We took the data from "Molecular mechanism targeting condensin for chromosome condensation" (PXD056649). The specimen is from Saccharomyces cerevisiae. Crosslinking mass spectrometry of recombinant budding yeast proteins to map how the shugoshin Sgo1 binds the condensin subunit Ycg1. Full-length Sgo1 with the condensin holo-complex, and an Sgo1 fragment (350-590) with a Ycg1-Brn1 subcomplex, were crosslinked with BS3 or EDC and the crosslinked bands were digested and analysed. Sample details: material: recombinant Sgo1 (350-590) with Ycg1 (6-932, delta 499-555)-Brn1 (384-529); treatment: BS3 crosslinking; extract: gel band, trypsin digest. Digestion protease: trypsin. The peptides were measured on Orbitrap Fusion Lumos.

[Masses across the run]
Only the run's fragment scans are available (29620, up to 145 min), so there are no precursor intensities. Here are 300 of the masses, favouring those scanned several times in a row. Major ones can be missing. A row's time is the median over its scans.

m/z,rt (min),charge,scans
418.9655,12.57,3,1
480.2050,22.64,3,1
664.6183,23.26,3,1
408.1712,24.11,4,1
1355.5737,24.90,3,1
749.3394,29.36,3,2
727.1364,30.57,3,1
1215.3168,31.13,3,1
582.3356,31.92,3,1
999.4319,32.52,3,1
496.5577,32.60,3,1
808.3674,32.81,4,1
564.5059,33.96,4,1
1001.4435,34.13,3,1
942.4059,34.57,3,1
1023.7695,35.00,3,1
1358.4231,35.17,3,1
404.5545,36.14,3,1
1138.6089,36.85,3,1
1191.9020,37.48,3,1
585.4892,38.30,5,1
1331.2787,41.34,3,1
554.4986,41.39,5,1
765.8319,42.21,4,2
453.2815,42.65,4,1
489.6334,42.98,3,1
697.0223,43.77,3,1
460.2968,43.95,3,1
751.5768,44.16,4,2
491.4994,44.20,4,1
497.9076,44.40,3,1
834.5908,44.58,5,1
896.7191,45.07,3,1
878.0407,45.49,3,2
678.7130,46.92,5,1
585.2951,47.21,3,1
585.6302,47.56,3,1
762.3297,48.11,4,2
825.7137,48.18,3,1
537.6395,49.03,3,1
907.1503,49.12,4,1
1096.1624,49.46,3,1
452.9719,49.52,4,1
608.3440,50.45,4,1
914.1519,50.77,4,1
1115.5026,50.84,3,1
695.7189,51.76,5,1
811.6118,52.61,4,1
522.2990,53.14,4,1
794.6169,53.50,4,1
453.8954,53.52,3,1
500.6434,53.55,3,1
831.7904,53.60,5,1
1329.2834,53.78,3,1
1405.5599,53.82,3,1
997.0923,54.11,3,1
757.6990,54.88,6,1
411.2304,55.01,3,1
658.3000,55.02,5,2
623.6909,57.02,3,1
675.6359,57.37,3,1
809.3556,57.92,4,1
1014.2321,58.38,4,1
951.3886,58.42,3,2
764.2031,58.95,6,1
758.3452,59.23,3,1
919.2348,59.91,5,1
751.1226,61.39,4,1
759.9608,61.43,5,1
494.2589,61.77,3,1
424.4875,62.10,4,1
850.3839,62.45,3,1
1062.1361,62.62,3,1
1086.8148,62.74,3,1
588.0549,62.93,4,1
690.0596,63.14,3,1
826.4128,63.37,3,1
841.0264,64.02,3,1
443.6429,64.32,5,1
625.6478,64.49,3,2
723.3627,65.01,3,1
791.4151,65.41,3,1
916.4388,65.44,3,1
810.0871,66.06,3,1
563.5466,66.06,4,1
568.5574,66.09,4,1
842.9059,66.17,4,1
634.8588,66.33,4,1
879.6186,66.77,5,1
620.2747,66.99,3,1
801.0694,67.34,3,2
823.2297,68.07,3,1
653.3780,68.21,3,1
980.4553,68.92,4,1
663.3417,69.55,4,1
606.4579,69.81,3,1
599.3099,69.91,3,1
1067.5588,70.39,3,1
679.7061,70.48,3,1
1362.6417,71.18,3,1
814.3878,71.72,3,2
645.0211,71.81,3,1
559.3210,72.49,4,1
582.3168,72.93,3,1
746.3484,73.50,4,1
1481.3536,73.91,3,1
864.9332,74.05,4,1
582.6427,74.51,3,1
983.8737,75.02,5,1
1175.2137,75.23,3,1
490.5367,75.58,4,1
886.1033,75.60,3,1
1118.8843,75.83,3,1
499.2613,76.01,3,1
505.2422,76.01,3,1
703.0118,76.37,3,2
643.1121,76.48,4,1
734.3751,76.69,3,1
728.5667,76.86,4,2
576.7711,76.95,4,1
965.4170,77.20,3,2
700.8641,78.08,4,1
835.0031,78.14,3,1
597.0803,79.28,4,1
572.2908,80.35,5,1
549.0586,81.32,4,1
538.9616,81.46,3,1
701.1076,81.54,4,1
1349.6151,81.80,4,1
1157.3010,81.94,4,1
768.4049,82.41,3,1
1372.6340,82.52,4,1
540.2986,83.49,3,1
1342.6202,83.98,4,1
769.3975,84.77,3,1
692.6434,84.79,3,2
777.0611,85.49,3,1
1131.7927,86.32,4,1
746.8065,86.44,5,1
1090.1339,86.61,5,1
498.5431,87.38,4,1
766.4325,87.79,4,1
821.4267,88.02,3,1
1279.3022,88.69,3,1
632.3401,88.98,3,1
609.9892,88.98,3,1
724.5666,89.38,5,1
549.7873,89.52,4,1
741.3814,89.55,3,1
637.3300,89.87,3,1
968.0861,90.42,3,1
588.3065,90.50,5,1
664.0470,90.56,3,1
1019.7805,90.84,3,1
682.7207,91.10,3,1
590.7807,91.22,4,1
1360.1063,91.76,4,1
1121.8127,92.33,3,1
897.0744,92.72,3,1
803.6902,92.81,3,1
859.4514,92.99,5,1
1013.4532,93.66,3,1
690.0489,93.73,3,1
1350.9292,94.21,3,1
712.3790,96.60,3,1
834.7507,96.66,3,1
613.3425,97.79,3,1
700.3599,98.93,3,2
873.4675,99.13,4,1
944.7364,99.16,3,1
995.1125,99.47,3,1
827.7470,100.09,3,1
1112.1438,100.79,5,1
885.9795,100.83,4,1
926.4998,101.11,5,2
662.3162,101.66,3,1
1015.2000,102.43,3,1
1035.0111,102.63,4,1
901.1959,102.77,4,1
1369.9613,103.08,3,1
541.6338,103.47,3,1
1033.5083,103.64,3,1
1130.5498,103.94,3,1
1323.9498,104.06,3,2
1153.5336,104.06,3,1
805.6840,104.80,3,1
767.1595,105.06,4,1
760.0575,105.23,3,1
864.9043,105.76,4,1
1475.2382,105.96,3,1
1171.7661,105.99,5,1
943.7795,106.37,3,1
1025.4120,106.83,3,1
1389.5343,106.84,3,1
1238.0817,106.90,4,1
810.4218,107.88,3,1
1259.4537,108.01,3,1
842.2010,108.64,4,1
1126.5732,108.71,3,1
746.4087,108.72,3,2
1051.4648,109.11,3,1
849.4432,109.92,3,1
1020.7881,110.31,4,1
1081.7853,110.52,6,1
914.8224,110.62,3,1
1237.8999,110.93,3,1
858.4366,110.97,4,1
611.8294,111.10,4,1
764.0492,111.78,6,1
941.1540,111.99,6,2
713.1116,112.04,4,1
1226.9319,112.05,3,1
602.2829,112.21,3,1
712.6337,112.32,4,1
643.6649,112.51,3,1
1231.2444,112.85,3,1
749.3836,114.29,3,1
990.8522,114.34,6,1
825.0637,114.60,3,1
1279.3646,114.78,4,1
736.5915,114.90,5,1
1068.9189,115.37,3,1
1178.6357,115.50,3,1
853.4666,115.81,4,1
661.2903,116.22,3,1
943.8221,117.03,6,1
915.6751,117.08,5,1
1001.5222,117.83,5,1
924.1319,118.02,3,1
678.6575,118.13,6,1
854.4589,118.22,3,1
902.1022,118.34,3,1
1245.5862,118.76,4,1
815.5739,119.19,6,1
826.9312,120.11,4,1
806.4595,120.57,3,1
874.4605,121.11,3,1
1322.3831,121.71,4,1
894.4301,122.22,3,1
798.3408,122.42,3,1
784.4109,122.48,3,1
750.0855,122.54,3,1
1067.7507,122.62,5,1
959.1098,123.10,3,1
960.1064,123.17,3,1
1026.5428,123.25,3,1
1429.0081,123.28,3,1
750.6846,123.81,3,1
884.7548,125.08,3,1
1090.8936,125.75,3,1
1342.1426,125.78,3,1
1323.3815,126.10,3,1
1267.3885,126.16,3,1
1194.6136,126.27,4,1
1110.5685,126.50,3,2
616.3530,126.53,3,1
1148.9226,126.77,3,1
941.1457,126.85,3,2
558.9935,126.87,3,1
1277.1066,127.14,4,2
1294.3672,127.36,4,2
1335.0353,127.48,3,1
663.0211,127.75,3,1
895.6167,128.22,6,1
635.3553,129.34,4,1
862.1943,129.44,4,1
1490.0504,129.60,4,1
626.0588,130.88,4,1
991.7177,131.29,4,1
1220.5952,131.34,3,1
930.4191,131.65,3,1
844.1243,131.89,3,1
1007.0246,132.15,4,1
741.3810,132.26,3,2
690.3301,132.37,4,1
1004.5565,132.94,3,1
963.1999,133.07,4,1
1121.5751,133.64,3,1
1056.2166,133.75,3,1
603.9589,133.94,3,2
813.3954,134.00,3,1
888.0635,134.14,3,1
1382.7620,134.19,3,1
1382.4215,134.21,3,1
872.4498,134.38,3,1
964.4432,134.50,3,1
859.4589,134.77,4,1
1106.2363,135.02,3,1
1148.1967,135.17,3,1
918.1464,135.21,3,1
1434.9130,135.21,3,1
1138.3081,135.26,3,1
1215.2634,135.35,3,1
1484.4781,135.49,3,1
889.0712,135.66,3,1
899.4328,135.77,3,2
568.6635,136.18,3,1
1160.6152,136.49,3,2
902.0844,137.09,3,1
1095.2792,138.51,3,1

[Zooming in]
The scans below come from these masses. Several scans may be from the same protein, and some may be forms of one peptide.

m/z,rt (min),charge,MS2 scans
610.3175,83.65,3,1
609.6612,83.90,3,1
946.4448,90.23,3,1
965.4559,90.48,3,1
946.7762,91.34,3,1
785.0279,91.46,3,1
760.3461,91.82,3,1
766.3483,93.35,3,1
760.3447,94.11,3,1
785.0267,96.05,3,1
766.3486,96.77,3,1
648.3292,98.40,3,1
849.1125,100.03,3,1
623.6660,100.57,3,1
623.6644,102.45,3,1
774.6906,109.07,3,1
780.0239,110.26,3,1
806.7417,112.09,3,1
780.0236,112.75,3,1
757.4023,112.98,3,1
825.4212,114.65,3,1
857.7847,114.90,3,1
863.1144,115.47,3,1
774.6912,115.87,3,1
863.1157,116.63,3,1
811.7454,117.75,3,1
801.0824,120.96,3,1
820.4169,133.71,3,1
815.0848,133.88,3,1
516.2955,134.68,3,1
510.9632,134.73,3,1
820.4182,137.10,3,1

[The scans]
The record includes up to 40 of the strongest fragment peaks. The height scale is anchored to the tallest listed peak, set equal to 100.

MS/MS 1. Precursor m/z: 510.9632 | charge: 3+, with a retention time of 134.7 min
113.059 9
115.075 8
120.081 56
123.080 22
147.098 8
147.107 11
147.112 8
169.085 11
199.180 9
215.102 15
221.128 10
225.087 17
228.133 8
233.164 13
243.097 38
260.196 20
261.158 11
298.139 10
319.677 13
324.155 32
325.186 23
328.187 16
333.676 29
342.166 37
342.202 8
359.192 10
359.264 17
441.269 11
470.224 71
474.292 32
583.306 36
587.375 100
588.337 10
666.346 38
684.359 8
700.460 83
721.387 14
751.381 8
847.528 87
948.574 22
Ranked matches:
  [Delta:H(2)C(2)]-DTVQLTFLIDVLK 90%
Protein: Condensin complex subunit 3 (YCG1, Q06680)
Fragment matches: immonium F at 120.08, y1 at 147.11, a2 at 215.10, b2-H2O at 225.09, internal VQ at 228.13, internal FL-CO at 233.16, b2 at 243.10, y2 at 260.20, internal FL at 261.16, b3-H2O at 324.16, internal IDV at 328.19, b3 at 342.17, internal LID at 342.20, y3 at 359.26, internal LIDV at 441.27, b4 at 470.22, y4 at 474.29, b5 at 583.31, y5 at 587.38, b6-H2O at 666.35, b6 at 684.36, y6 at 700.46, y7 at 847.53, y8 at 948.57

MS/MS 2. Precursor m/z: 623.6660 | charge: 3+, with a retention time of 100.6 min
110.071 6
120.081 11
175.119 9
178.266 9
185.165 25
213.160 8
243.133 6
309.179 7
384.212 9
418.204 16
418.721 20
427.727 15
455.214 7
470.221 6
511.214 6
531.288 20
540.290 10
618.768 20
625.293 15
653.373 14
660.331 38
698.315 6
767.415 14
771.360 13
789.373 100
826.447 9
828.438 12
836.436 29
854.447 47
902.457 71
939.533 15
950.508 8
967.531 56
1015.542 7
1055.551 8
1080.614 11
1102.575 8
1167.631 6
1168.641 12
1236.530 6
Ranked matches:
  [Acetyl]-LRNNLNSLIEEINER 80%
Protein: Condensin complex subunit 3 (YCG1, Q06680), if the peptide is right
Fragment matches: y1 at 175.12, internal IE at 243.13, b6++ at 384.21, y3 at 418.20, b7-H2O++ at 418.72, b7++ at 427.73, y4 at 531.29, b4 at 540.29, b5 at 653.37, y5 at 660.33, b6 at 767.42, y6-H2O at 771.36, y6 at 789.37, a7 at 826.45, b7-H2O at 836.44, b7 at 854.45, y7 at 902.46, a8 at 939.53, b8-NH3 at 950.51, b8 at 967.53, y8 at 1015.54, b9 at 1080.61, y9 at 1102.58

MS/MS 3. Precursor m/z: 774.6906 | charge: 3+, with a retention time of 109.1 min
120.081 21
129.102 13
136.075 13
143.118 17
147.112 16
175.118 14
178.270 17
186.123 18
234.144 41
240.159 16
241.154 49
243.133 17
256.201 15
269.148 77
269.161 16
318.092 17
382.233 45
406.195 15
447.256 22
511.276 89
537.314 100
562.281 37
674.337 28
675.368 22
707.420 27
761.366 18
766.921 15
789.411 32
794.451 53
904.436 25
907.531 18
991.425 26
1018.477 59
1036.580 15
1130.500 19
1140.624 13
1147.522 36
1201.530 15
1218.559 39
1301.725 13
Ranked matches:
  [Delta:H(2)C(2)]-ELLEYSDDIAENDNLDNVSK 90%
Protein: Condensin complex subunit 3 (YCG1, Q06680)
Fragment matches: y1-H2O at 129.10, immonium Y at 136.08, y1 at 147.11, y2 at 234.14, a2 at 241.15, internal LE at 243.13, b2 at 269.15, internal SDD at 318.09, b3 at 382.23, internal LEY at 406.20, y4 at 447.26, b4 at 511.28, y5 at 562.28, b5 at 674.34, y6 at 675.37, b6 at 761.37, y7 at 789.41, y8 at 904.44, b8 at 991.43, y9 at 1018.48, y10-NH3 at 1130.50, y10 at 1147.52, y11-NH3 at 1201.53, y11 at 1218.56

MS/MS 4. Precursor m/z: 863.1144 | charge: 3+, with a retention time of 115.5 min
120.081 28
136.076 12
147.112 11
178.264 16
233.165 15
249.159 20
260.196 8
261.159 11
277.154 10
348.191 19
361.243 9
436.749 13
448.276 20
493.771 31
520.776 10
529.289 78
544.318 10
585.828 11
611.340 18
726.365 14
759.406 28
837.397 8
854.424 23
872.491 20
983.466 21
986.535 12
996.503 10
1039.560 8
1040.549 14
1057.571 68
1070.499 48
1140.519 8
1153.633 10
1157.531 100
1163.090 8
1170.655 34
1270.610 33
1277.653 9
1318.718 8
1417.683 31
Ranked matches:
  [Acetyl]-KM[Oxidation]IITNINAIFLSSEQDYSTLK 90%
Protein: Condensin complex subunit 3 (YCG1, Q06680)
Fragment matches: immonium F at 120.08, immonium Y at 136.08, y1 at 147.11, internal IF-CO at 233.17, y2 at 260.20, internal IF at 261.16, internal FLS at 348.19, y3 at 361.24, b7++ at 436.75, y4 at 448.28, b8++ at 493.77, b9-NH3++ at 520.78, b9++ at 529.29, b4 at 544.32, b10++ at 585.83, y5 at 611.34, y6 at 726.37, b6 at 759.41, y7-NH3 at 837.40, y7 at 854.42, b7 at 872.49, y8 at 983.47, b8 at 986.54, b9-H2O at 1039.56, b9-NH3 at 1040.55, b9 at 1057.57, y9 at 1070.50, b10-NH3 at 1153.63, y10 at 1157.53, b10 at 1170.66, y11 at 1270.61, y12 at 1417.68

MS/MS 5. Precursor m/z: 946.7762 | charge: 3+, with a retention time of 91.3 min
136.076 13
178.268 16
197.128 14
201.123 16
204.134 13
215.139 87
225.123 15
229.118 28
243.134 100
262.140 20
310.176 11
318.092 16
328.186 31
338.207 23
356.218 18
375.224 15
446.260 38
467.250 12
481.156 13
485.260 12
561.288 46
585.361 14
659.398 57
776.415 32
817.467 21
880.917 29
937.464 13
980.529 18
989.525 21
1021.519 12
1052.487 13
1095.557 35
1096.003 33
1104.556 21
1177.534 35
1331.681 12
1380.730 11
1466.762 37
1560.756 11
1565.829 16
Ranked matches:
  ELLEYSDDIAENDNLDNVSKN[Deamidated]ALDK 98%
Protein: Condensin complex subunit 3 (YCG1, Q06680)
Fragment matches: immonium Y at 136.08, internal DI-CO at 201.12, a2 at 215.14, b2-H2O at 225.12, internal DI at 229.12, b2 at 243.13, y2 at 262.14, internal SDD at 318.09, b3-H2O at 338.21, b3 at 356.22, y3 at 375.22, y4 at 446.26, b4-H2O at 467.25, internal YSDD at 481.16, b4 at 485.26, y5 at 561.29, y7 at 776.42, y16++ at 880.92, y17++ at 937.46, y9 at 989.53, y19++ at 1052.49, y20++ at 1096.00, y10 at 1104.56, y21++ at 1177.53, y12 at 1331.68, y14 at 1560.76

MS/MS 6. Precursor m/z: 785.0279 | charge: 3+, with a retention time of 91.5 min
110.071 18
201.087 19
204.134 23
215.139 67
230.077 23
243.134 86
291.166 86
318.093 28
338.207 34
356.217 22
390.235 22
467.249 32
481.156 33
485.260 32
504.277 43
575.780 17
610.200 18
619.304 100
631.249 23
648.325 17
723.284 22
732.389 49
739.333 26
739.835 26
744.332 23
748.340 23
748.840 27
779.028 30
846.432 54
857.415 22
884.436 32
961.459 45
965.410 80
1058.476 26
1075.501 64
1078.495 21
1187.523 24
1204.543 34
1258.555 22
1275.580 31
Ranked matches: no reliable match

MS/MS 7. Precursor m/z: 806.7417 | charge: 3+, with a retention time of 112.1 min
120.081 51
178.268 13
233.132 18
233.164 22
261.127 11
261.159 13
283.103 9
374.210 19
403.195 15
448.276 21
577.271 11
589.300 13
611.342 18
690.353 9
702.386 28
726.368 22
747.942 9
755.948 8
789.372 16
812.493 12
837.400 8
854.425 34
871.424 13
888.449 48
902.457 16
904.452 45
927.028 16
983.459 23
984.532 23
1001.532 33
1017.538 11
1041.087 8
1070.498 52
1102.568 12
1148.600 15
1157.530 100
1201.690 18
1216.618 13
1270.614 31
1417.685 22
Against scan 4, the neutral mass is about 169.12 Da lighter. Shared peaks include scan 4's y5, y6, y7, y8, y9, y10, y11 and y12. Shifted by that mass: scan 4's b9 to 888.45 (b8 here), b10 to 1001.53 (b9 here).
Ranked matches:
  M[Oxidation]IITNIN[Deamidated]AIFLSSEQDYSTLK 90%
Protein: Condensin complex subunit 3 (YCG1, Q06680)
Fragment matches: immonium F at 120.08, a2 at 233.13, internal IF-CO at 233.16, b2 at 261.13, internal IF at 261.16, b3 at 374.21, y4 at 448.28, b5 at 589.30, y5 at 611.34, b6 at 702.39, y6 at 726.37, y7-NH3 at 837.40, y7 at 854.43, b8-NH3 at 871.42, b8 at 888.45, y8 at 983.46, b9 at 1001.53, y9 at 1070.50, b10 at 1148.60, y10 at 1157.53, y11 at 1270.61, y12 at 1417.69

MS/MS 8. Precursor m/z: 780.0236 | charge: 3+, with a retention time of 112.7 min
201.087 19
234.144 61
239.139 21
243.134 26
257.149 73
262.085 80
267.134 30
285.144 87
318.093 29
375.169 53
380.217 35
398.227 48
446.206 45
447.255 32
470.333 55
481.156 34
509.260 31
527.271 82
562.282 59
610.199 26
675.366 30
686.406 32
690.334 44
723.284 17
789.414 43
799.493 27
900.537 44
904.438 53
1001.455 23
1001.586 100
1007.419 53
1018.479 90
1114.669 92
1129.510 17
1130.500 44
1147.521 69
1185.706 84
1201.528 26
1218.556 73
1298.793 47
Relative to scan 3, the neutral mass is about 16.00 Da heavier. Shared peaks include scan 3's y4, y5, y6, y7, y8, y9, y10 and y11. Shifted by that mass: that scan's b2 to 285.14, b3 to 398.23, b4 to 527.27, b5 to 690.33, b8 to 1007.42.
Ranked matches:
  [Acetyl]-ELLEYSDDIAENDNLDNVSK 75%
Protein: Condensin complex subunit 3 (YCG1, Q06680), if the peptide is right
Fragment matches: internal AE at 201.09, y2 at 234.14, internal LE at 243.13, a2 at 257.15, b2-H2O at 267.13, b2 at 285.14, internal SDD at 318.09, b3-H2O at 380.22, b3 at 398.23, y4 at 447.26, internal YSDD at 481.16, b4-H2O at 509.26, b4 at 527.27, y5 at 562.28, y6 at 675.37, b5 at 690.33, y7 at 789.41, y8 at 904.44, y9-NH3 at 1001.46, b8 at 1007.42, y9 at 1018.48, y10-H2O at 1129.51, y10-NH3 at 1130.50, y10 at 1147.52, y11-NH3 at 1201.53, y11 at 1218.56

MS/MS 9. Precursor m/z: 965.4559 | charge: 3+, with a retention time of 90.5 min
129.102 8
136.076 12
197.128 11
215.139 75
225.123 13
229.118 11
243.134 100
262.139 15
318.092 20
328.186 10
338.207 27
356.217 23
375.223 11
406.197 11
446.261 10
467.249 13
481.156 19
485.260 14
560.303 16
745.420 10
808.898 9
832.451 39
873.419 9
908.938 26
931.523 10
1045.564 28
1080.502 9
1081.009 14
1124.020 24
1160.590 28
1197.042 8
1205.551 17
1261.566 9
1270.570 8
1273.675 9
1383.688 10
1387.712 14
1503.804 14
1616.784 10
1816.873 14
Compared with scan 5, this peptide measures about 56.04 Da heavier. Recurring here: that scan's b2, b3, b4, y2, y3 and y4. Shifted by that mass: that scan's y7 to 832.45, y9 to 1045.56, y10 to 1160.59, y12 to 1387.71, y14 to 1616.78.
Ranked matches:
  ELLEYSDDIAENDNLDNVSK[Carbamidomethyl]NALDK 90%
Protein: Condensin complex subunit 3 (YCG1, Q06680)
Fragment matches: y1-H2O at 129.10, immonium Y at 136.08, a2 at 215.14, b2-H2O at 225.12, internal DI at 229.12, b2 at 243.13, y2 at 262.14, internal SDD at 318.09, b3-H2O at 338.21, b3 at 356.22, y3 at 375.22, internal LEY at 406.20, y4 at 446.26, b4-H2O at 467.25, internal YSDD at 481.16, b4 at 485.26, y5 at 560.30, y6 at 745.42, y14++ at 808.90, y7 at 832.45, y15++ at 873.42, y16++ at 908.94, y8 at 931.52, y9 at 1045.56, y19++ at 1080.50, y19++ isotope at 1081.01, y20++ at 1124.02, y10 at 1160.59, y21-NH3++ at 1197.04, y21++ at 1205.55, y22-NH3++ at 1261.57, y11 at 1273.68, y12 at 1387.71, y14 at 1616.78, y16 at 1816.87

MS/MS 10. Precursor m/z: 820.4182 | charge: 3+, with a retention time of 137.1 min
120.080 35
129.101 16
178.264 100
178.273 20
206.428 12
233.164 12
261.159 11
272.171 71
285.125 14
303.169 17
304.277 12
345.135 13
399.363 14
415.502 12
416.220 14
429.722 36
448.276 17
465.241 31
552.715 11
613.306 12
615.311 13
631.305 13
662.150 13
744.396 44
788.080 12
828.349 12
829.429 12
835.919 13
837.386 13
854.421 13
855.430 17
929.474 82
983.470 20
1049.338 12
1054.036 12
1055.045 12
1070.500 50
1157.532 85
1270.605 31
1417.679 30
Against scan 4, this peptide measures about 128.09 Da lighter. Recurring here: scan 4's y4, y7, y8, y9, y10, y11 and y12. Shifted by that mass: that scan's b4 to 416.22 (b3 here), b6 to 631.31 (b5 here), b7 to 744.40 (b6 here), b9 to 929.47 (b8 here).
Ranked matches:
  [Acetyl]-M[Oxidation]IITNINAIFLSSEQDYSTLK 80%
Protein: Condensin complex subunit 3 (YCG1, Q06680), if the peptide is right
Fragment matches: immonium F at 120.08, y1-H2O at 129.10, internal IF-CO at 233.16, internal IF at 261.16, b2-H2O at 285.13, b3 at 416.22, y4 at 448.28, b5-H2O at 613.31, b5 at 631.31, b6 at 744.40, y7-NH3 at 837.39, y7 at 854.42, b8 at 929.47, y8 at 983.47, y9 at 1070.50, y10 at 1157.53, y11 at 1270.61, y12 at 1417.68

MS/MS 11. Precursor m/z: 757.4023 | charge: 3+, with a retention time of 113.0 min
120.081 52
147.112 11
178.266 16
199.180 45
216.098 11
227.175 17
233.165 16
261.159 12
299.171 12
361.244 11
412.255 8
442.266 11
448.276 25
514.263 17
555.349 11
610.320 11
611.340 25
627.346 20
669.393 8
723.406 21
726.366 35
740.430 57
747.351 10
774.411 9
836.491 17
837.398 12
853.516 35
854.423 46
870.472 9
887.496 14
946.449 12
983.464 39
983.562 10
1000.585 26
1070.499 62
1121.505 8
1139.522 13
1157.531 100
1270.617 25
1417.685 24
Relative to scan 7, this peptide measures about 148.02 Da lighter. Recurring here: scan 7's y5, y6, y7, y8, y9, y10, y11 and y12. Shifted by that mass: that scan's b8 to 740.43 (b7 here), b9 to 853.52 (b8 here), b10 to 1000.59 (b9 here).
Ranked matches:
  IITNINAIFLSSEQDYSTLK 99%
Protein: Condensin complex subunit 3 (YCG1, Q06680)
Fragment matches: immonium F at 120.08, y1 at 147.11, a2 at 199.18, internal TN at 216.10, b2 at 227.18, internal IF-CO at 233.17, internal IF at 261.16, internal INA at 299.17, y3 at 361.24, internal INAI at 412.26, b4 at 442.27, y4 at 448.28, b5 at 555.35, y5 at 611.34, b6 at 669.39, b7-NH3 at 723.41, y6 at 726.37, b7 at 740.43, b8-NH3 at 836.49, y7-NH3 at 837.40, b8 at 853.52, y7 at 854.42, y8 at 983.46, b9-NH3 at 983.56, b9 at 1000.59, y9 at 1070.50, y10-H2O at 1139.52, y10 at 1157.53, y11 at 1270.62, y12 at 1417.69

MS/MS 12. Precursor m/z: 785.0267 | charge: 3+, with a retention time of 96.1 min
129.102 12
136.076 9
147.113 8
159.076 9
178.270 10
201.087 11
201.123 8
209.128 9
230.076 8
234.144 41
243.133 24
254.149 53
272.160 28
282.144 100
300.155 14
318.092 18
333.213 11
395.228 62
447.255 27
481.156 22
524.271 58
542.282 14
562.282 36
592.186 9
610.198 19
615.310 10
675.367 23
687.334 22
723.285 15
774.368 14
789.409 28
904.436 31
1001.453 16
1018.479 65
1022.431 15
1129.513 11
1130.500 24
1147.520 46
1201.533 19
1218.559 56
Relative to scan 3, this peptide measures about 31.01 Da heavier. Shared peaks include scan 3's y4, y5, y6, y7, y8, y9, y10 and y11. Moved by the same mass: that scan's b2 to 300.16, b4 to 542.28, b8 to 1022.43.
Ranked matches:
  E[Carbamidomethyl]LLEYSDDIAENDNLDNVSK 70%
Protein: Condensin complex subunit 3 (YCG1, Q06680), if the peptide is right
Fragment matches: y1-H2O at 129.10, immonium Y at 136.08, y1 at 147.11, a1 at 159.08, internal AE at 201.09, internal ND at 230.08, y2 at 234.14, internal LE at 243.13, a2 at 272.16, b2-H2O at 282.14, b2 at 300.16, internal SDD at 318.09, y3 at 333.21, b3-H2O at 395.23, y4 at 447.26, internal YSDD at 481.16, b4-H2O at 524.27, b4 at 542.28, y5 at 562.28, y6 at 675.37, b5-H2O at 687.33, b6-H2O at 774.37, y7 at 789.41, y8 at 904.44, y9-NH3 at 1001.45, y9 at 1018.48, b8 at 1022.43, y10-H2O at 1129.51, y10-NH3 at 1130.50, y10 at 1147.52, y11-NH3 at 1201.53, y11 at 1218.56

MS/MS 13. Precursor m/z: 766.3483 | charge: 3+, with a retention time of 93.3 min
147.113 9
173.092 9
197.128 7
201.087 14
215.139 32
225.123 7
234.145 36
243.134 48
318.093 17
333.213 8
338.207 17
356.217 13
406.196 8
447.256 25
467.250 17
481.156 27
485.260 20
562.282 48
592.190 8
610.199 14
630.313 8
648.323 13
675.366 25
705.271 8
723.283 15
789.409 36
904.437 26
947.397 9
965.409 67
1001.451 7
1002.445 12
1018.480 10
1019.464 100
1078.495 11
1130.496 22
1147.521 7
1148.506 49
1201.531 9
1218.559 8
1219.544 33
Against scan 5, this peptide measures about 541.28 Da lighter. Recurring here: scan 5's b2, b3 and b4. Moved by the same mass: that scan's y14 to 1019.46 (y9 here).
Ranked matches:
  ELLEYSDDIAEN[Deamidated]DNLDNVSK 98%
Protein: Condensin complex subunit 3 (YCG1, Q06680)
Fragment matches: y1 at 147.11, internal AE-CO at 173.09, internal AE at 201.09, a2 at 215.14, b2-H2O at 225.12, y2 at 234.15, b2 at 243.13, internal SDD at 318.09, y3 at 333.21, b3-H2O at 338.21, b3 at 356.22, internal LEY at 406.20, y4 at 447.26, b4-H2O at 467.25, internal YSDD at 481.16, b4 at 485.26, y5 at 562.28, b5-H2O at 630.31, b5 at 648.32, y6 at 675.37, y7 at 789.41, y8 at 904.44, b8-H2O at 947.40, b8 at 965.41, y9-H2O at 1001.45, y9-NH3 at 1002.45, y9 at 1019.46, b9 at 1078.50, y10-H2O at 1130.50, y10 at 1148.51, y11-H2O at 1201.53, y11 at 1219.54

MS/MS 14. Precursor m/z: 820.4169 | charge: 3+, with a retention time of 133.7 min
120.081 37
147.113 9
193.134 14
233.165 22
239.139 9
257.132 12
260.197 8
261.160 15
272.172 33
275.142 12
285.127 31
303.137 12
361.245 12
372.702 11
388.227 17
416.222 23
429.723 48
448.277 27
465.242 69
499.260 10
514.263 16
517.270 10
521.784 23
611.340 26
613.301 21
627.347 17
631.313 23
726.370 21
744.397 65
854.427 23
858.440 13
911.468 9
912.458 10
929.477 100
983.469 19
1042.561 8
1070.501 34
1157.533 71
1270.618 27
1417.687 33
Relative to scan 4, this peptide measures about 128.09 Da lighter. Recurring here: scan 4's y5, y6, y7, y8, y9, y10, y11 and y12. Moved by the same mass: scan 4's b4 to 416.22 (b3 here), b6 to 631.31 (b5 here), b7 to 744.40 (b6 here), b8 to 858.44 (b7 here), b9 to 929.48 (b8 here).
Ranked matches:
  [Acetyl]-M[Oxidation]IITNINAIFLSSEQDYSTLK 65%
Protein: Condensin complex subunit 3 (YCG1, Q06680), if the peptide is right
Fragment matches: immonium F at 120.08, y1 at 147.11, internal IF-CO at 233.17, b2-CH4SO at 239.14, y2 at 260.20, internal IF at 261.16, a2 at 275.14, b2-H2O at 285.13, b2 at 303.14, y3 at 361.25, a3 at 388.23, b3 at 416.22, y4 at 448.28, b4-H2O at 499.26, b4 at 517.27, y5 at 611.34, b5-H2O at 613.30, b5 at 631.31, y6 at 726.37, b6 at 744.40, y7 at 854.43, b7 at 858.44, b8-H2O at 911.47, b8-NH3 at 912.46, b8 at 929.48, y8 at 983.47, b9 at 1042.56, y9 at 1070.50, y10 at 1157.53, y11 at 1270.62, y12 at 1417.69

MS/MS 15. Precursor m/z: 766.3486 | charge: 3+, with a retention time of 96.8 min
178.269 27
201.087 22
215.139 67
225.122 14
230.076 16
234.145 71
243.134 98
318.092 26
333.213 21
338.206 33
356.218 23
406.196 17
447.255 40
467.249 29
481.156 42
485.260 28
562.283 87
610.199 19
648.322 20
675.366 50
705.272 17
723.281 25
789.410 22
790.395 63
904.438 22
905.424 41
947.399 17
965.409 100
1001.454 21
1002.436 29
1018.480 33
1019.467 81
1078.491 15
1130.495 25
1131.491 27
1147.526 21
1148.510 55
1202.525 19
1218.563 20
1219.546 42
The same precursor as scan 13, but 3 min later. A modification may sit on another residue here, which would move the fragments between the two sites. The peaks in common include scan 13's y2, y3, y4, y5, y6, y9, y10 and y11.
Ranked matches:
  ELLEYSDDIAENDN[Deamidated]LDNVSK 75%
  ELLEYSDDIAEN[Deamidated]DNLDNVSK 20%
Same sequence; the site is what is uncertain.
Protein: Condensin complex subunit 3 (YCG1, Q06680)
Fragment matches (best match): internal AE at 201.09, a2 at 215.14, b2-H2O at 225.12, internal ND at 230.08, y2 at 234.15, b2 at 243.13, internal SDD at 318.09, y3 at 333.21, b3-H2O at 338.21, b3 at 356.22, internal LEY at 406.20, y4 at 447.26, b4-H2O at 467.25, internal YSDD at 481.16, b4 at 485.26, y5 at 562.28, b5 at 648.32, y6 at 675.37, y7 at 790.40, y8 at 905.42, b8-H2O at 947.40, b8 at 965.41, y9-H2O at 1001.45, y9-NH3 at 1002.44, y9 at 1019.47, b9 at 1078.49, y10-H2O at 1130.50, y10-H2O isotope at 1131.49, y10 at 1148.51, y11-NH3 at 1202.53, y11 at 1219.55

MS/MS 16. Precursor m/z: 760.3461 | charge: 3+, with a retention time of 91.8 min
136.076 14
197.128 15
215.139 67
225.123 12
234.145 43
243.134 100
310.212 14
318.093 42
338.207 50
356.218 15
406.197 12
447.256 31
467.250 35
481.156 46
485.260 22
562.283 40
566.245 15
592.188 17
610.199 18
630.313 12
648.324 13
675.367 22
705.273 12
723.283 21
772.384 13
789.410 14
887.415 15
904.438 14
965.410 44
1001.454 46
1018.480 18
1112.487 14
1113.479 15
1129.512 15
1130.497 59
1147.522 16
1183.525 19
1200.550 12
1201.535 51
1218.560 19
Ranked matches: none found

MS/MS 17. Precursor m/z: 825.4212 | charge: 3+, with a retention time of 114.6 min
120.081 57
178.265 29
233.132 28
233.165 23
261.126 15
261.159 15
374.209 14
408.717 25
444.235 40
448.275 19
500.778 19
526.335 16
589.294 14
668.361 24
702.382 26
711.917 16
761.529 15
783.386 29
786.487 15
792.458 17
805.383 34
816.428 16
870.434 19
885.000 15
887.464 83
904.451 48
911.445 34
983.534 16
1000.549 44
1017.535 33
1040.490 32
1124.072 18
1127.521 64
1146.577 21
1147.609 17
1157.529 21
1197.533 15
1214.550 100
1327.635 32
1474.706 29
Ranked matches:
  M[Oxidation]IITNINAIFLSSEQD[Carbamidomethyl]YSTLK 40%
  M[Oxidation]IITNINAIFLSSEQDYSTLK[Carbamidomethyl] 10%
Same sequence; the site is what is uncertain.
Protein: Condensin complex subunit 3 (YCG1, Q06680), if the peptide is right
Fragment matches (best match): immonium F at 120.08, a2 at 233.13, internal IF-CO at 233.17, b2 at 261.13, internal IF at 261.16, b3 at 374.21, y4 at 448.28, b5 at 589.29, b6 at 702.38, y6 at 783.39, b7 at 816.43, b8-NH3 at 870.43, b8 at 887.46, y7 at 911.45, b9 at 1000.55, y8 at 1040.49, y9 at 1127.52, b10 at 1147.61, y10-NH3 at 1197.53, y10 at 1214.55, y11 at 1327.64, y12 at 1474.71

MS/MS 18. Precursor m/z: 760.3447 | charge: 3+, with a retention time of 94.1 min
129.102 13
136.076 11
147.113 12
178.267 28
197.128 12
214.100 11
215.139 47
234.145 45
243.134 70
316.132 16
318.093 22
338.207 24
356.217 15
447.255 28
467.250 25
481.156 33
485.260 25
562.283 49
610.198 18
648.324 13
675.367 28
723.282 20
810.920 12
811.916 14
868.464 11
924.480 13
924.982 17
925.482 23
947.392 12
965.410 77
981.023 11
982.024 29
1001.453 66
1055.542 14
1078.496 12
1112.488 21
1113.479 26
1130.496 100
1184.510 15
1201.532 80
Ranked matches:
  ELLEYSDDIAENDN[Ammonia-loss]LDNVSK 35%
  ELLEYSDDIAEN[Ammonia-loss]DNLDNVSK 35%
Same sequence; the site is what is uncertain.
Protein: Condensin complex subunit 3 (YCG1, Q06680), if the peptide is right
Fragment matches (best match): y1-H2O at 129.10, immonium Y at 136.08, y1 at 147.11, a2 at 215.14, y2 at 234.15, b2 at 243.13, internal SDD at 318.09, b3-H2O at 338.21, b3 at 356.22, y4 at 447.26, b4-H2O at 467.25, internal YSDD at 481.16, b4 at 485.26, y5 at 562.28, b5 at 648.32, y6 at 675.37, b8-H2O at 947.39, b8 at 965.41, y9 at 1001.45, b9 at 1078.50, y10-H2O at 1112.49, y10-NH3 at 1113.48, y10 at 1130.50, y11-NH3 at 1184.51, y11 at 1201.53

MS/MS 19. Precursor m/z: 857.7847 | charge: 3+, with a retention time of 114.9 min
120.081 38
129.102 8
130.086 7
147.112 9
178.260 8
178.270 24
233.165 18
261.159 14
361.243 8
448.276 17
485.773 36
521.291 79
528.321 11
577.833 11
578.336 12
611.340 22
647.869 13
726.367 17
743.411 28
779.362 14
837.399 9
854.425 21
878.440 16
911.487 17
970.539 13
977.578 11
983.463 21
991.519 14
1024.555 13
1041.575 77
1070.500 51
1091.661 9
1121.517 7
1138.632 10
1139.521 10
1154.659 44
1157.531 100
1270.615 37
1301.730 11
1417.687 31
Against scan 4, the neutral mass is about 15.99 Da lighter. Recurring here: scan 4's y5, y6, y7, y8, y9, y10, y11 and y12. Shifted by that mass, divided by the ion's charge: scan 4's b4 to 528.32, b6 to 743.41, b8 to 970.54, b8++ to 485.77, b9 to 1041.58.
Ranked matches:
  [Delta:H(2)C(2)]-KM[Oxidation]IITNINAIFLSSEQDYSTLK 80%
Protein: Condensin complex subunit 3 (YCG1, Q06680), if the peptide is right
Fragment matches: immonium F at 120.08, y1-H2O at 129.10, y1-NH3 at 130.09, y1 at 147.11, internal IF-CO at 233.17, internal IF at 261.16, y3 at 361.24, y4 at 448.28, b8++ at 485.77, b9++ at 521.29, b4 at 528.32, b10++ at 577.83, b10++ isotope at 578.34, y5 at 611.34, y6 at 726.37, b6 at 743.41, y7-NH3 at 837.40, y7 at 854.43, b8 at 970.54, b9-CH4SO at 977.58, y8 at 983.46, b9-NH3 at 1024.56, b9 at 1041.58, y9 at 1070.50, y10-H2O at 1139.52, b10 at 1154.66, y10 at 1157.53, y11 at 1270.62, b11 at 1301.73, y12 at 1417.69

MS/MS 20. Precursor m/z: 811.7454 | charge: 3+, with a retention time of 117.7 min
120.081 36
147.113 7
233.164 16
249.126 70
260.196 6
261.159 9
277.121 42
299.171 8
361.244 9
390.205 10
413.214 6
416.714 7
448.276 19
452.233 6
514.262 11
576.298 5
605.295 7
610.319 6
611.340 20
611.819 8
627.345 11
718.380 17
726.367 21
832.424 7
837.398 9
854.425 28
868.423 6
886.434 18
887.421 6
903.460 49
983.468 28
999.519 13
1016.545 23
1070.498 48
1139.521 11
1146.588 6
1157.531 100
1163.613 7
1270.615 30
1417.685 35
Compared with scan 11, the neutral mass is about 163.03 Da heavier. Recurring here: scan 11's y5, y6, y7, y8, y9, y10, y11 and y12. Shifted by that mass: that scan's b2 to 390.21 (b3 here), b4 to 605.30 (b5 here), b5 to 718.38 (b6 here), b6 to 832.42 (b7 here), b7 to 903.46 (b8 here).
Ranked matches:
  M[Dioxidation]IITNINAIFLSSEQDYSTLK 90%
Protein: Condensin complex subunit 3 (YCG1, Q06680)
Fragment matches: immonium F at 120.08, y1 at 147.11, internal IF-CO at 233.16, a2 at 249.13, y2 at 260.20, internal IF at 261.16, b2 at 277.12, internal INA at 299.17, y3 at 361.24, b3 at 390.21, internal NINA at 413.21, y4 at 448.28, b5 at 605.30, y5 at 611.34, b6 at 718.38, y6 at 726.37, b7 at 832.42, y7-NH3 at 837.40, y7 at 854.43, b8-NH3 at 886.43, b8 at 903.46, y8 at 983.47, b9-NH3 at 999.52, b9 at 1016.55, y9 at 1070.50, y10-H2O at 1139.52, b10-NH3 at 1146.59, y10 at 1157.53, b10 at 1163.61, y11 at 1270.62, y12 at 1417.69

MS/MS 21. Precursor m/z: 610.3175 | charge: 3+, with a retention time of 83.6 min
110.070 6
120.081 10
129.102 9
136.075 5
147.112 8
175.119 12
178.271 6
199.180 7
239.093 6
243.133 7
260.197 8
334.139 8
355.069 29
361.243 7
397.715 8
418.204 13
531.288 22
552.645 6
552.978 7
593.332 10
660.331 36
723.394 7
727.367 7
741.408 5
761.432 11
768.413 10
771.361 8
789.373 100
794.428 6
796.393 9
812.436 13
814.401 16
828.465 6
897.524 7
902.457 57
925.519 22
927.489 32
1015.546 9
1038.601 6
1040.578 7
Ranked matches:
  LRN[Deamidated]NLN[Deamidated]SLIEEINER 40%
  LRNN[Deamidated]LN[Deamidated]SLIEEINER 30%
  LRN[Deamidated]N[Deamidated]LNSLIEEINER 25%
Same sequence; the site is what is uncertain.
Protein: Condensin complex subunit 3 (YCG1, Q06680)
Fragment matches (best match): y1 at 175.12, internal IE at 243.13, y3 at 418.20, y4 at 531.29, y5 at 660.33, b6 at 727.37, y6-H2O at 771.36, y6 at 789.37, b7-H2O at 796.39, b7 at 814.40, y7 at 902.46, b8 at 927.49, y8 at 1015.55, b9 at 1040.58

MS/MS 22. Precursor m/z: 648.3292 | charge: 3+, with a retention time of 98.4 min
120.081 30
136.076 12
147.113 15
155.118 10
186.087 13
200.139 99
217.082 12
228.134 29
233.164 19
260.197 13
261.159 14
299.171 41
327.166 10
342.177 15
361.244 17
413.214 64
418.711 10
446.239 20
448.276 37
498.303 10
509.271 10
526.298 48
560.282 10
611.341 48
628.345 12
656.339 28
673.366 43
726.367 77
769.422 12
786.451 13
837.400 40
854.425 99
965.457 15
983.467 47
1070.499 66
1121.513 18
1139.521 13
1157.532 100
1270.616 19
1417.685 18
Relative to scan 11, this peptide measures about 327.22 Da lighter. Recurring here: scan 11's y5, y6, y7, y8, y9, y10, y11 and y12. Shifted by that mass: scan 11's b5 to 228.13 (b2 here), b6 to 342.18 (b3 here), b7 to 413.21 (b4 here), b8 to 526.30 (b5 here), b9 to 673.37 (b6 here).
Ranked matches:
  NINAIFLSSEQDYSTLK 99%
Protein: Condensin complex subunit 3 (YCG1, Q06680)
Fragment matches: immonium F at 120.08, immonium Y at 136.08, y1 at 147.11, internal NA at 186.09, a2 at 200.14, internal SE at 217.08, b2 at 228.13, internal IF-CO at 233.16, y2 at 260.20, internal IF at 261.16, internal INA at 299.17, b3 at 342.18, y3 at 361.24, b4 at 413.21, y7-H2O++ at 418.71, internal NAIF at 446.24, y4 at 448.28, a5 at 498.30, b5-NH3 at 509.27, b5 at 526.30, y5 at 611.34, b6-NH3 at 656.34, b6 at 673.37, y6 at 726.37, b7-NH3 at 769.42, b7 at 786.45, y7-NH3 at 837.40, y7 at 854.43, y8-H2O at 965.46, y8 at 983.47, y9 at 1070.50, y10-H2O at 1139.52, y10 at 1157.53, y11 at 1270.62, y12 at 1417.69

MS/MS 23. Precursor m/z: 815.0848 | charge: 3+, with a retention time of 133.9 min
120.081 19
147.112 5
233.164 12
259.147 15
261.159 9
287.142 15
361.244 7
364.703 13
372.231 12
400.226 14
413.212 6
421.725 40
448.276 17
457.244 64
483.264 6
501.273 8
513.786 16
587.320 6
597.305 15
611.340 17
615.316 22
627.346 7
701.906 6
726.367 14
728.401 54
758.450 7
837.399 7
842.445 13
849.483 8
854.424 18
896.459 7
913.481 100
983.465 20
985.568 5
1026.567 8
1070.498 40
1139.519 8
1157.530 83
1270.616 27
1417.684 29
Ranked matches:
  [Acetyl]-MIITNINAIFLSSEQDYSTLK 25%
Protein: Condensin complex subunit 3 (YCG1, Q06680), if the peptide is right
Fragment matches: immonium F at 120.08, y1 at 147.11, internal IF-CO at 233.16, a2 at 259.15, internal IF at 261.16, b2 at 287.14, y3 at 361.24, a3 at 372.23, b3 at 400.23, internal NINA at 413.21, y4 at 448.28, b4-H2O at 483.26, b4 at 501.27, a5 at 587.32, b5-H2O at 597.31, y5 at 611.34, b5 at 615.32, y6 at 726.37, b6 at 728.40, y7-NH3 at 837.40, b7 at 842.45, y7 at 854.42, b8-NH3 at 896.46, b8 at 913.48, y8 at 983.47, b9 at 1026.57, y9 at 1070.50, y10-H2O at 1139.52, y10 at 1157.53, y11 at 1270.62, y12 at 1417.68

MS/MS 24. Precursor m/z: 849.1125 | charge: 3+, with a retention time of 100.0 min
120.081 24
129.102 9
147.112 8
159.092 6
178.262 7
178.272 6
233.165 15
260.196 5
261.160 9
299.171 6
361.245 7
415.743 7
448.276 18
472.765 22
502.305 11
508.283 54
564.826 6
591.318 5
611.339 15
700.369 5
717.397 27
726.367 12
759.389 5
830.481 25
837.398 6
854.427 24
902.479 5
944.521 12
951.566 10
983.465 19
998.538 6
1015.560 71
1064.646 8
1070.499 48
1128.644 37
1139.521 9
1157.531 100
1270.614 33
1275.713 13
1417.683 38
Relative to scan 4, this peptide measures about 42.01 Da lighter. Shared peaks include scan 4's y5, y6, y7, y8, y9, y10, y11 and y12. Moved by the same mass, divided by the ion's charge: scan 4's b4 to 502.31, b6 to 717.40, b7 to 830.48, b7++ to 415.74, b8 to 944.52.
Ranked matches:
  KM[Oxidation]IITNINAIFLSSEQDYSTLK 99%
Protein: Condensin complex subunit 3 (YCG1, Q06680)
Fragment matches: immonium F at 120.08, y1-H2O at 129.10, y1 at 147.11, internal IF-CO at 233.17, y2 at 260.20, internal IF at 261.16, internal INA at 299.17, y3 at 361.25, b7++ at 415.74, y4 at 448.28, b8++ at 472.77, b4 at 502.31, b9++ at 508.28, b10++ at 564.83, y5 at 611.34, b6-NH3 at 700.37, b6 at 717.40, y6 at 726.37, b7 at 830.48, y7-NH3 at 837.40, y7 at 854.43, b8 at 944.52, b9-CH4SO at 951.57, y8 at 983.47, b9-NH3 at 998.54, b9 at 1015.56, b10-CH4SO at 1064.65, y9 at 1070.50, b10 at 1128.64, y10-H2O at 1139.52, y10 at 1157.53, y11 at 1270.61, b11 at 1275.71, y12 at 1417.68

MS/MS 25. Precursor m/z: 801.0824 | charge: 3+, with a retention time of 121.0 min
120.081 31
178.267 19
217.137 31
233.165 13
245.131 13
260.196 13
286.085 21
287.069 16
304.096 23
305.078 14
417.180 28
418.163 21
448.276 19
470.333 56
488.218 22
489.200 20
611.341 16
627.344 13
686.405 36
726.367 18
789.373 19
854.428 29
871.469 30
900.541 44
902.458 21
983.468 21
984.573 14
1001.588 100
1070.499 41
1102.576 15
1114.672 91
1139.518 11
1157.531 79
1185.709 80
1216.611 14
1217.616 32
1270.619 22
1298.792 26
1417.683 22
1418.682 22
Compared with scan 20, this peptide measures about 31.99 Da lighter. Recurring here: scan 20's y5, y6, y7, y8, y9, y10, y11 and y12. Moved by the same mass: that scan's b2 to 245.13, b8 to 871.47.
Ranked matches:
  MIITNINAIFLSSEQDYSTLK 99%
Protein: Condensin complex subunit 3 (YCG1, Q06680)
Fragment matches: immonium F at 120.08, a2 at 217.14, b2 at 245.13, y2 at 260.20, y4 at 448.28, y5 at 611.34, y6 at 726.37, y7 at 854.43, b8 at 871.47, y8 at 983.47, y9 at 1070.50, y10-H2O at 1139.52, y10 at 1157.53, y11 at 1270.62, y12 at 1417.68, y12 isotope at 1418.68

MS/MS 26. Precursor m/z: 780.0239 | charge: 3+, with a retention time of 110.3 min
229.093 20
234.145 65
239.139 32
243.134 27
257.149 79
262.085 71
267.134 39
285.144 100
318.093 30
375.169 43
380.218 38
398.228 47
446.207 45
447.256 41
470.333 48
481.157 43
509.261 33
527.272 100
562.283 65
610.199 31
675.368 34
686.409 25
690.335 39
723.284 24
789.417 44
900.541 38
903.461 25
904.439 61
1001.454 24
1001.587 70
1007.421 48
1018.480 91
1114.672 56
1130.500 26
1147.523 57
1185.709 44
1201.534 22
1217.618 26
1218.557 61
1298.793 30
Relative to scan 3, the neutral mass is about 16.00 Da heavier. Shared peaks include scan 3's y4, y5, y6, y7, y8, y9, y10 and y11. Shifted by that mass: that scan's b2 to 285.14, b3 to 398.23, b4 to 527.27, b5 to 690.34, b8 to 1007.42.
Ranked matches:
  [Acetyl]-ELLEYSDDIAENDNLDNVSK 80%
Protein: Condensin complex subunit 3 (YCG1, Q06680), if the peptide is right
Fragment matches: y2 at 234.15, internal LE at 243.13, a2 at 257.15, b2-H2O at 267.13, b2 at 285.14, internal SDD at 318.09, b3-H2O at 380.22, b3 at 398.23, y4 at 447.26, internal YSDD at 481.16, b4-H2O at 509.26, b4 at 527.27, y5 at 562.28, y6 at 675.37, b5 at 690.34, y7 at 789.42, y8 at 904.44, y9-NH3 at 1001.45, b8 at 1007.42, y9 at 1018.48, y10-NH3 at 1130.50, y10 at 1147.52, y11-NH3 at 1201.53, y11 at 1218.56

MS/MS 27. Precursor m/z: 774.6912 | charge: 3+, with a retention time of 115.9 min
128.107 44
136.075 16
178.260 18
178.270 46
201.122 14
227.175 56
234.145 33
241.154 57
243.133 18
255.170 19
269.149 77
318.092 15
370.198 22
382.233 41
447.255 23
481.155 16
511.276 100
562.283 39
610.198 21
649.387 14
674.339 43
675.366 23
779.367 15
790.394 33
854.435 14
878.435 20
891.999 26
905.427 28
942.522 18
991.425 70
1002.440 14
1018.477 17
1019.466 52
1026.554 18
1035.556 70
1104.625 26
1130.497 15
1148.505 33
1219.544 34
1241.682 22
Same precursor as scan 3, but 7 min later. Shared peaks include scan 3's b4, b5, b8, y2, y4, y5, y6 and y9.
Ranked matches:
  [Delta:H(2)C(2)]-ELLEYSDDIAENDNLDNVSK 90%
Protein: Condensin complex subunit 3 (YCG1, Q06680)
Fragment matches: immonium Y at 136.08, internal LL at 227.18, y2 at 234.15, a2 at 241.15, internal LE at 243.13, b2 at 269.15, internal SDD at 318.09, b3 at 382.23, y4 at 447.26, internal YSDD at 481.16, b4 at 511.28, y5 at 562.28, b5 at 674.34, y6 at 675.37, b8 at 991.43, y9 at 1018.48, y10-NH3 at 1130.50

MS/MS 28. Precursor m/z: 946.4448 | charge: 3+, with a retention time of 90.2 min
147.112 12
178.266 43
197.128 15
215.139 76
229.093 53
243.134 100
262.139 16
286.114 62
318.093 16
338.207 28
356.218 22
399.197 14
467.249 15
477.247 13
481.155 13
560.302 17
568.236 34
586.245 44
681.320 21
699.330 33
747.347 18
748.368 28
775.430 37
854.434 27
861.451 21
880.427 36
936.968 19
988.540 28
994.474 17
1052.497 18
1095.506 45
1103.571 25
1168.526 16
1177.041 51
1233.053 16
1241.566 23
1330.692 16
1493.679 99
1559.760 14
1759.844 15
Relative to scan 5, this peptide measures about 0.99 Da lighter. The peaks in common include that scan's b2, b3 and y2. Moved by the same mass: scan 5's y5 to 560.30, y7 to 775.43, y9 to 988.54, y10 to 1103.57, y12 to 1330.69.
Ranked matches:
  ELLEYSDDIAENDNLDNVSKNALDK 99%
Protein: Condensin complex subunit 3 (YCG1, Q06680)
Fragment matches: y1 at 147.11, a2 at 215.14, b2 at 243.13, y2 at 262.14, internal SDD at 318.09, b3-H2O at 338.21, b3 at 356.22, b4-H2O at 467.25, internal YSDD at 481.16, y5 at 560.30, y7 at 775.43, y16++ at 880.43, y17++ at 936.97, y9 at 988.54, y18++ at 994.47, y20++ at 1095.51, y10 at 1103.57, y21-NH3++ at 1168.53, y21++ at 1177.04, y22-NH3++ at 1233.05, y22++ at 1241.57, y12 at 1330.69, y14 at 1559.76, y16 at 1759.84

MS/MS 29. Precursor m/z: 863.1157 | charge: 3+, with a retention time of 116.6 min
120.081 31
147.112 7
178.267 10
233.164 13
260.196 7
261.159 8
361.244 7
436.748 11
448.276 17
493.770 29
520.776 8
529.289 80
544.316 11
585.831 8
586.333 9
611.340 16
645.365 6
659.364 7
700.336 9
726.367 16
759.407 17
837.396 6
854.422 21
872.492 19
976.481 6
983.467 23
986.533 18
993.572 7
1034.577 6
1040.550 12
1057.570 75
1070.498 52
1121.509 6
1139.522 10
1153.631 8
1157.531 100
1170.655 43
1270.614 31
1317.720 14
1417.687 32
The same precursor as scan 4. Recurring here: that scan's y5, y6, y7, y8, y9, y10, y11 and y12.
Ranked matches:
  [Acetyl]-KM[Oxidation]IITNINAIFLSSEQDYSTLK 85%
Protein: Condensin complex subunit 3 (YCG1, Q06680)
Fragment matches: immonium F at 120.08, y1 at 147.11, internal IF-CO at 233.16, y2 at 260.20, internal IF at 261.16, y3 at 361.24, b7++ at 436.75, y4 at 448.28, b8++ at 493.77, b9-NH3++ at 520.78, b9++ at 529.29, b4 at 544.32, b10++ at 585.83, b10++ isotope at 586.33, y5 at 611.34, b5 at 645.37, b11++ at 659.36, y12-H2O++ at 700.34, y6 at 726.37, b6 at 759.41, y7-NH3 at 837.40, y7 at 854.42, b7 at 872.49, y8 at 983.47, b8 at 986.53, b9-CH4SO at 993.57, b9-NH3 at 1040.55, b9 at 1057.57, y9 at 1070.50, y10-H2O at 1139.52, b10-NH3 at 1153.63, y10 at 1157.53, b10 at 1170.66, y11 at 1270.61, b11 at 1317.72, y12 at 1417.69

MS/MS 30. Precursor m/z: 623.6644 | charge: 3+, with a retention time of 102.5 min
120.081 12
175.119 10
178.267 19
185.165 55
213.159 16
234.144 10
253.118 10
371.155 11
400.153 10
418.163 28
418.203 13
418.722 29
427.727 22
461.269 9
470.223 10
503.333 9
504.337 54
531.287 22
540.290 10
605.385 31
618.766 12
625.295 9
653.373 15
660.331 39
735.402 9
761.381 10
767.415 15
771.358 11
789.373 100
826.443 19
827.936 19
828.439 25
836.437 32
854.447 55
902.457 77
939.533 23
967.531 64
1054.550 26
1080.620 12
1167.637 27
Ranked matches:
  [Acetyl]-LRNNLNSLIEEINER 70%
Protein: Condensin complex subunit 3 (YCG1, Q06680), if the peptide is right
Fragment matches: y1 at 175.12, y3 at 418.20, b7-H2O++ at 418.72, b7++ at 427.73, y4 at 531.29, b4 at 540.29, b5 at 653.37, y5 at 660.33, b6 at 767.42, y6-H2O at 771.36, y6 at 789.37, b7-H2O at 836.44, b7 at 854.45, y7 at 902.46, a8 at 939.53, b8 at 967.53, b9 at 1080.62

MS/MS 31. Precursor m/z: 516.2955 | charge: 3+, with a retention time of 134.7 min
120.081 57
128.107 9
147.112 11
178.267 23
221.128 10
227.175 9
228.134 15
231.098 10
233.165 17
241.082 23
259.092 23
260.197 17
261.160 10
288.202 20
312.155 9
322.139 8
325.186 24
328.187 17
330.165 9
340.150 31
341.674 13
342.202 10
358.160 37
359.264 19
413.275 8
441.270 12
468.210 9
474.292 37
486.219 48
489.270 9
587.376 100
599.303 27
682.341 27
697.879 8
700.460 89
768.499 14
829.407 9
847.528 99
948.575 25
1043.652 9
Relative to scan 1, this peptide measures about 16.00 Da heavier. Recurring here: that scan's y1, y2, y3, y4, y5, y6, y7 and y8. Shifted by that mass: scan 1's b2 to 259.09, b3 to 358.16, b4 to 486.22, b5 to 599.30.
Ranked matches:
  [Acetyl]-DTVQLTFLIDVLK 90%
Protein: Condensin complex subunit 3 (YCG1, Q06680)
Fragment matches: immonium F at 120.08, y1 at 147.11, internal LI at 227.18, internal VQ at 228.13, a2 at 231.10, internal FL-CO at 233.17, b2-H2O at 241.08, b2 at 259.09, y2 at 260.20, internal FL at 261.16, internal IDV at 328.19, a3 at 330.17, b3-H2O at 340.15, internal LID at 342.20, b3 at 358.16, y3 at 359.26, internal LIDV at 441.27, b4-H2O at 468.21, y4 at 474.29, b4 at 486.22, internal FLID at 489.27, y5 at 587.38, b5 at 599.30, b6-H2O at 682.34, y6 at 700.46, b7-H2O at 829.41, y7 at 847.53, y8 at 948.58, y9-H2O at 1043.65

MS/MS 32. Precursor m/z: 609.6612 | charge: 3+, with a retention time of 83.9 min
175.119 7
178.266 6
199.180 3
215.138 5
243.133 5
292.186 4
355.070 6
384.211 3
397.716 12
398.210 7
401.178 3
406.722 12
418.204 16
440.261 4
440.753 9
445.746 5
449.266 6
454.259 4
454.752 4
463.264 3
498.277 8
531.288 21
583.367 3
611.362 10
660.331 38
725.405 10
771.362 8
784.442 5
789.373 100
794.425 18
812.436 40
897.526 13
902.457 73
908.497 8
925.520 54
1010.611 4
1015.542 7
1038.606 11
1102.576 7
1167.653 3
Ranked matches:
  LRNNLNSLIEEINER 99%
Protein: Condensin complex subunit 3 (YCG1, Q06680)
Fragment matches: y1 at 175.12, internal IE-CO at 215.14, internal IE at 243.13, b7-H2O++ at 397.72, b7-NH3++ at 398.21, y3-NH3 at 401.18, b7++ at 406.72, y3 at 418.20, b8-H2O++ at 454.26, b8-NH3++ at 454.75, b8++ at 463.26, b4 at 498.28, y4 at 531.29, a5 at 583.37, b5 at 611.36, y5 at 660.33, b6 at 725.41, y6-H2O at 771.36, a7 at 784.44, y6 at 789.37, b7-H2O at 794.43, b7 at 812.44, a8 at 897.53, y7 at 902.46, b8-NH3 at 908.50, b8 at 925.52, a9 at 1010.61, y8 at 1015.54, b9 at 1038.61, y9 at 1102.58, b10 at 1167.65

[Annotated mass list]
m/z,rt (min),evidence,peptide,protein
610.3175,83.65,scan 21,LRN[Deamidated]NLN[Deamidated]SLIEEINER (site uncertain),YCG1
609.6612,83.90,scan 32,LRNNLNSLIEEINER,YCG1
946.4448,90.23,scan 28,ELLEYSDDIAENDNLDNVSKNALDK,YCG1
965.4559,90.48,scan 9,ELLEYSDDIAENDNLDNVSK[Carbamidomethyl]NALDK,YCG1
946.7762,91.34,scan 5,ELLEYSDDIAENDNLDNVSKN[Deamidated]ALDK,YCG1
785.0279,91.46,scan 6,not assigned,-
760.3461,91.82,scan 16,not assigned,-
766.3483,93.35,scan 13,ELLEYSDDIAEN[Deamidated]DNLDNVSK,YCG1
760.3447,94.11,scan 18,ELLEYSDDIAENDN[Ammonia-loss]LDNVSK (only a guess),"YCG1, if the peptide is right"
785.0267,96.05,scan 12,E[Carbamidomethyl]LLEYSDDIAENDNLDNVSK (uncertain),"YCG1, if the peptide is right"
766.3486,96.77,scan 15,ELLEYSDDIAENDN[Deamidated]LDNVSK (site uncertain),YCG1
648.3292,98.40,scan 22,NINAIFLSSEQDYSTLK,YCG1
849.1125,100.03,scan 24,KM[Oxidation]IITNINAIFLSSEQDYSTLK,YCG1
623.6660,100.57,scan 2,[Acetyl]-LRNNLNSLIEEINER (uncertain),"YCG1, if the peptide is right"
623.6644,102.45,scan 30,[Acetyl]-LRNNLNSLIEEINER (uncertain),"YCG1, if the peptide is right"
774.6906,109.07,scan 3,[Delta:H(2)C(2)]-ELLEYSDDIAENDNLDNVSK,YCG1
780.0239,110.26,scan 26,[Acetyl]-ELLEYSDDIAENDNLDNVSK (uncertain),"YCG1, if the peptide is right"
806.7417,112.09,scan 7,M[Oxidation]IITNIN[Deamidated]AIFLSSEQDYSTLK,YCG1
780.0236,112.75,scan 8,[Acetyl]-ELLEYSDDIAENDNLDNVSK (uncertain),"YCG1, if the peptide is right"
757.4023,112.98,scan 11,IITNINAIFLSSEQDYSTLK,YCG1
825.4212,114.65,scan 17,M[Oxidation]IITNINAIFLSSEQD[Carbamidomethyl]YSTLK (only a guess),"YCG1, if the peptide is right"
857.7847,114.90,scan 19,[Delta:H(2)C(2)]-KM[Oxidation]IITNINAIFLSSEQDYSTLK (uncertain),"YCG1, if the peptide is right"
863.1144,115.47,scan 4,[Acetyl]-KM[Oxidation]IITNINAIFLSSEQDYSTLK,YCG1
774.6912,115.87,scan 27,[Delta:H(2)C(2)]-ELLEYSDDIAENDNLDNVSK,YCG1
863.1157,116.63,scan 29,[Acetyl]-KM[Oxidation]IITNINAIFLSSEQDYSTLK,YCG1
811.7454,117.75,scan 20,M[Dioxidation]IITNINAIFLSSEQDYSTLK,YCG1
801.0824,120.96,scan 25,MIITNINAIFLSSEQDYSTLK,YCG1
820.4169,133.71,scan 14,[Acetyl]-M[Oxidation]IITNINAIFLSSEQDYSTLK (uncertain),"YCG1, if the peptide is right"
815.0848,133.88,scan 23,[Acetyl]-MIITNINAIFLSSEQDYSTLK (only a guess),"YCG1, if the peptide is right"
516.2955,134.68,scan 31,[Acetyl]-DTVQLTFLIDVLK,YCG1
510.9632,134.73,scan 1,[Delta:H(2)C(2)]-DTVQLTFLIDVLK,YCG1
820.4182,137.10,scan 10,[Acetyl]-M[Oxidation]IITNINAIFLSSEQDYSTLK (uncertain),"YCG1, if the peptide is right"

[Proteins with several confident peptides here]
- Scans 1, 3, 4, 5, 7, 9, 11, 13, 15, 20, 21, 22, 24, 25, 27, 28, 29, 31 and 32: 8 peptides of Condensin complex subunit 3 (YCG1, Q06680). These scans cover residues 825-837 and 849-910 of its 1035 residues. Scans 2, 8, 10, 12, 14, 17, 18, 19, 23, 26 and 30 may belong here too.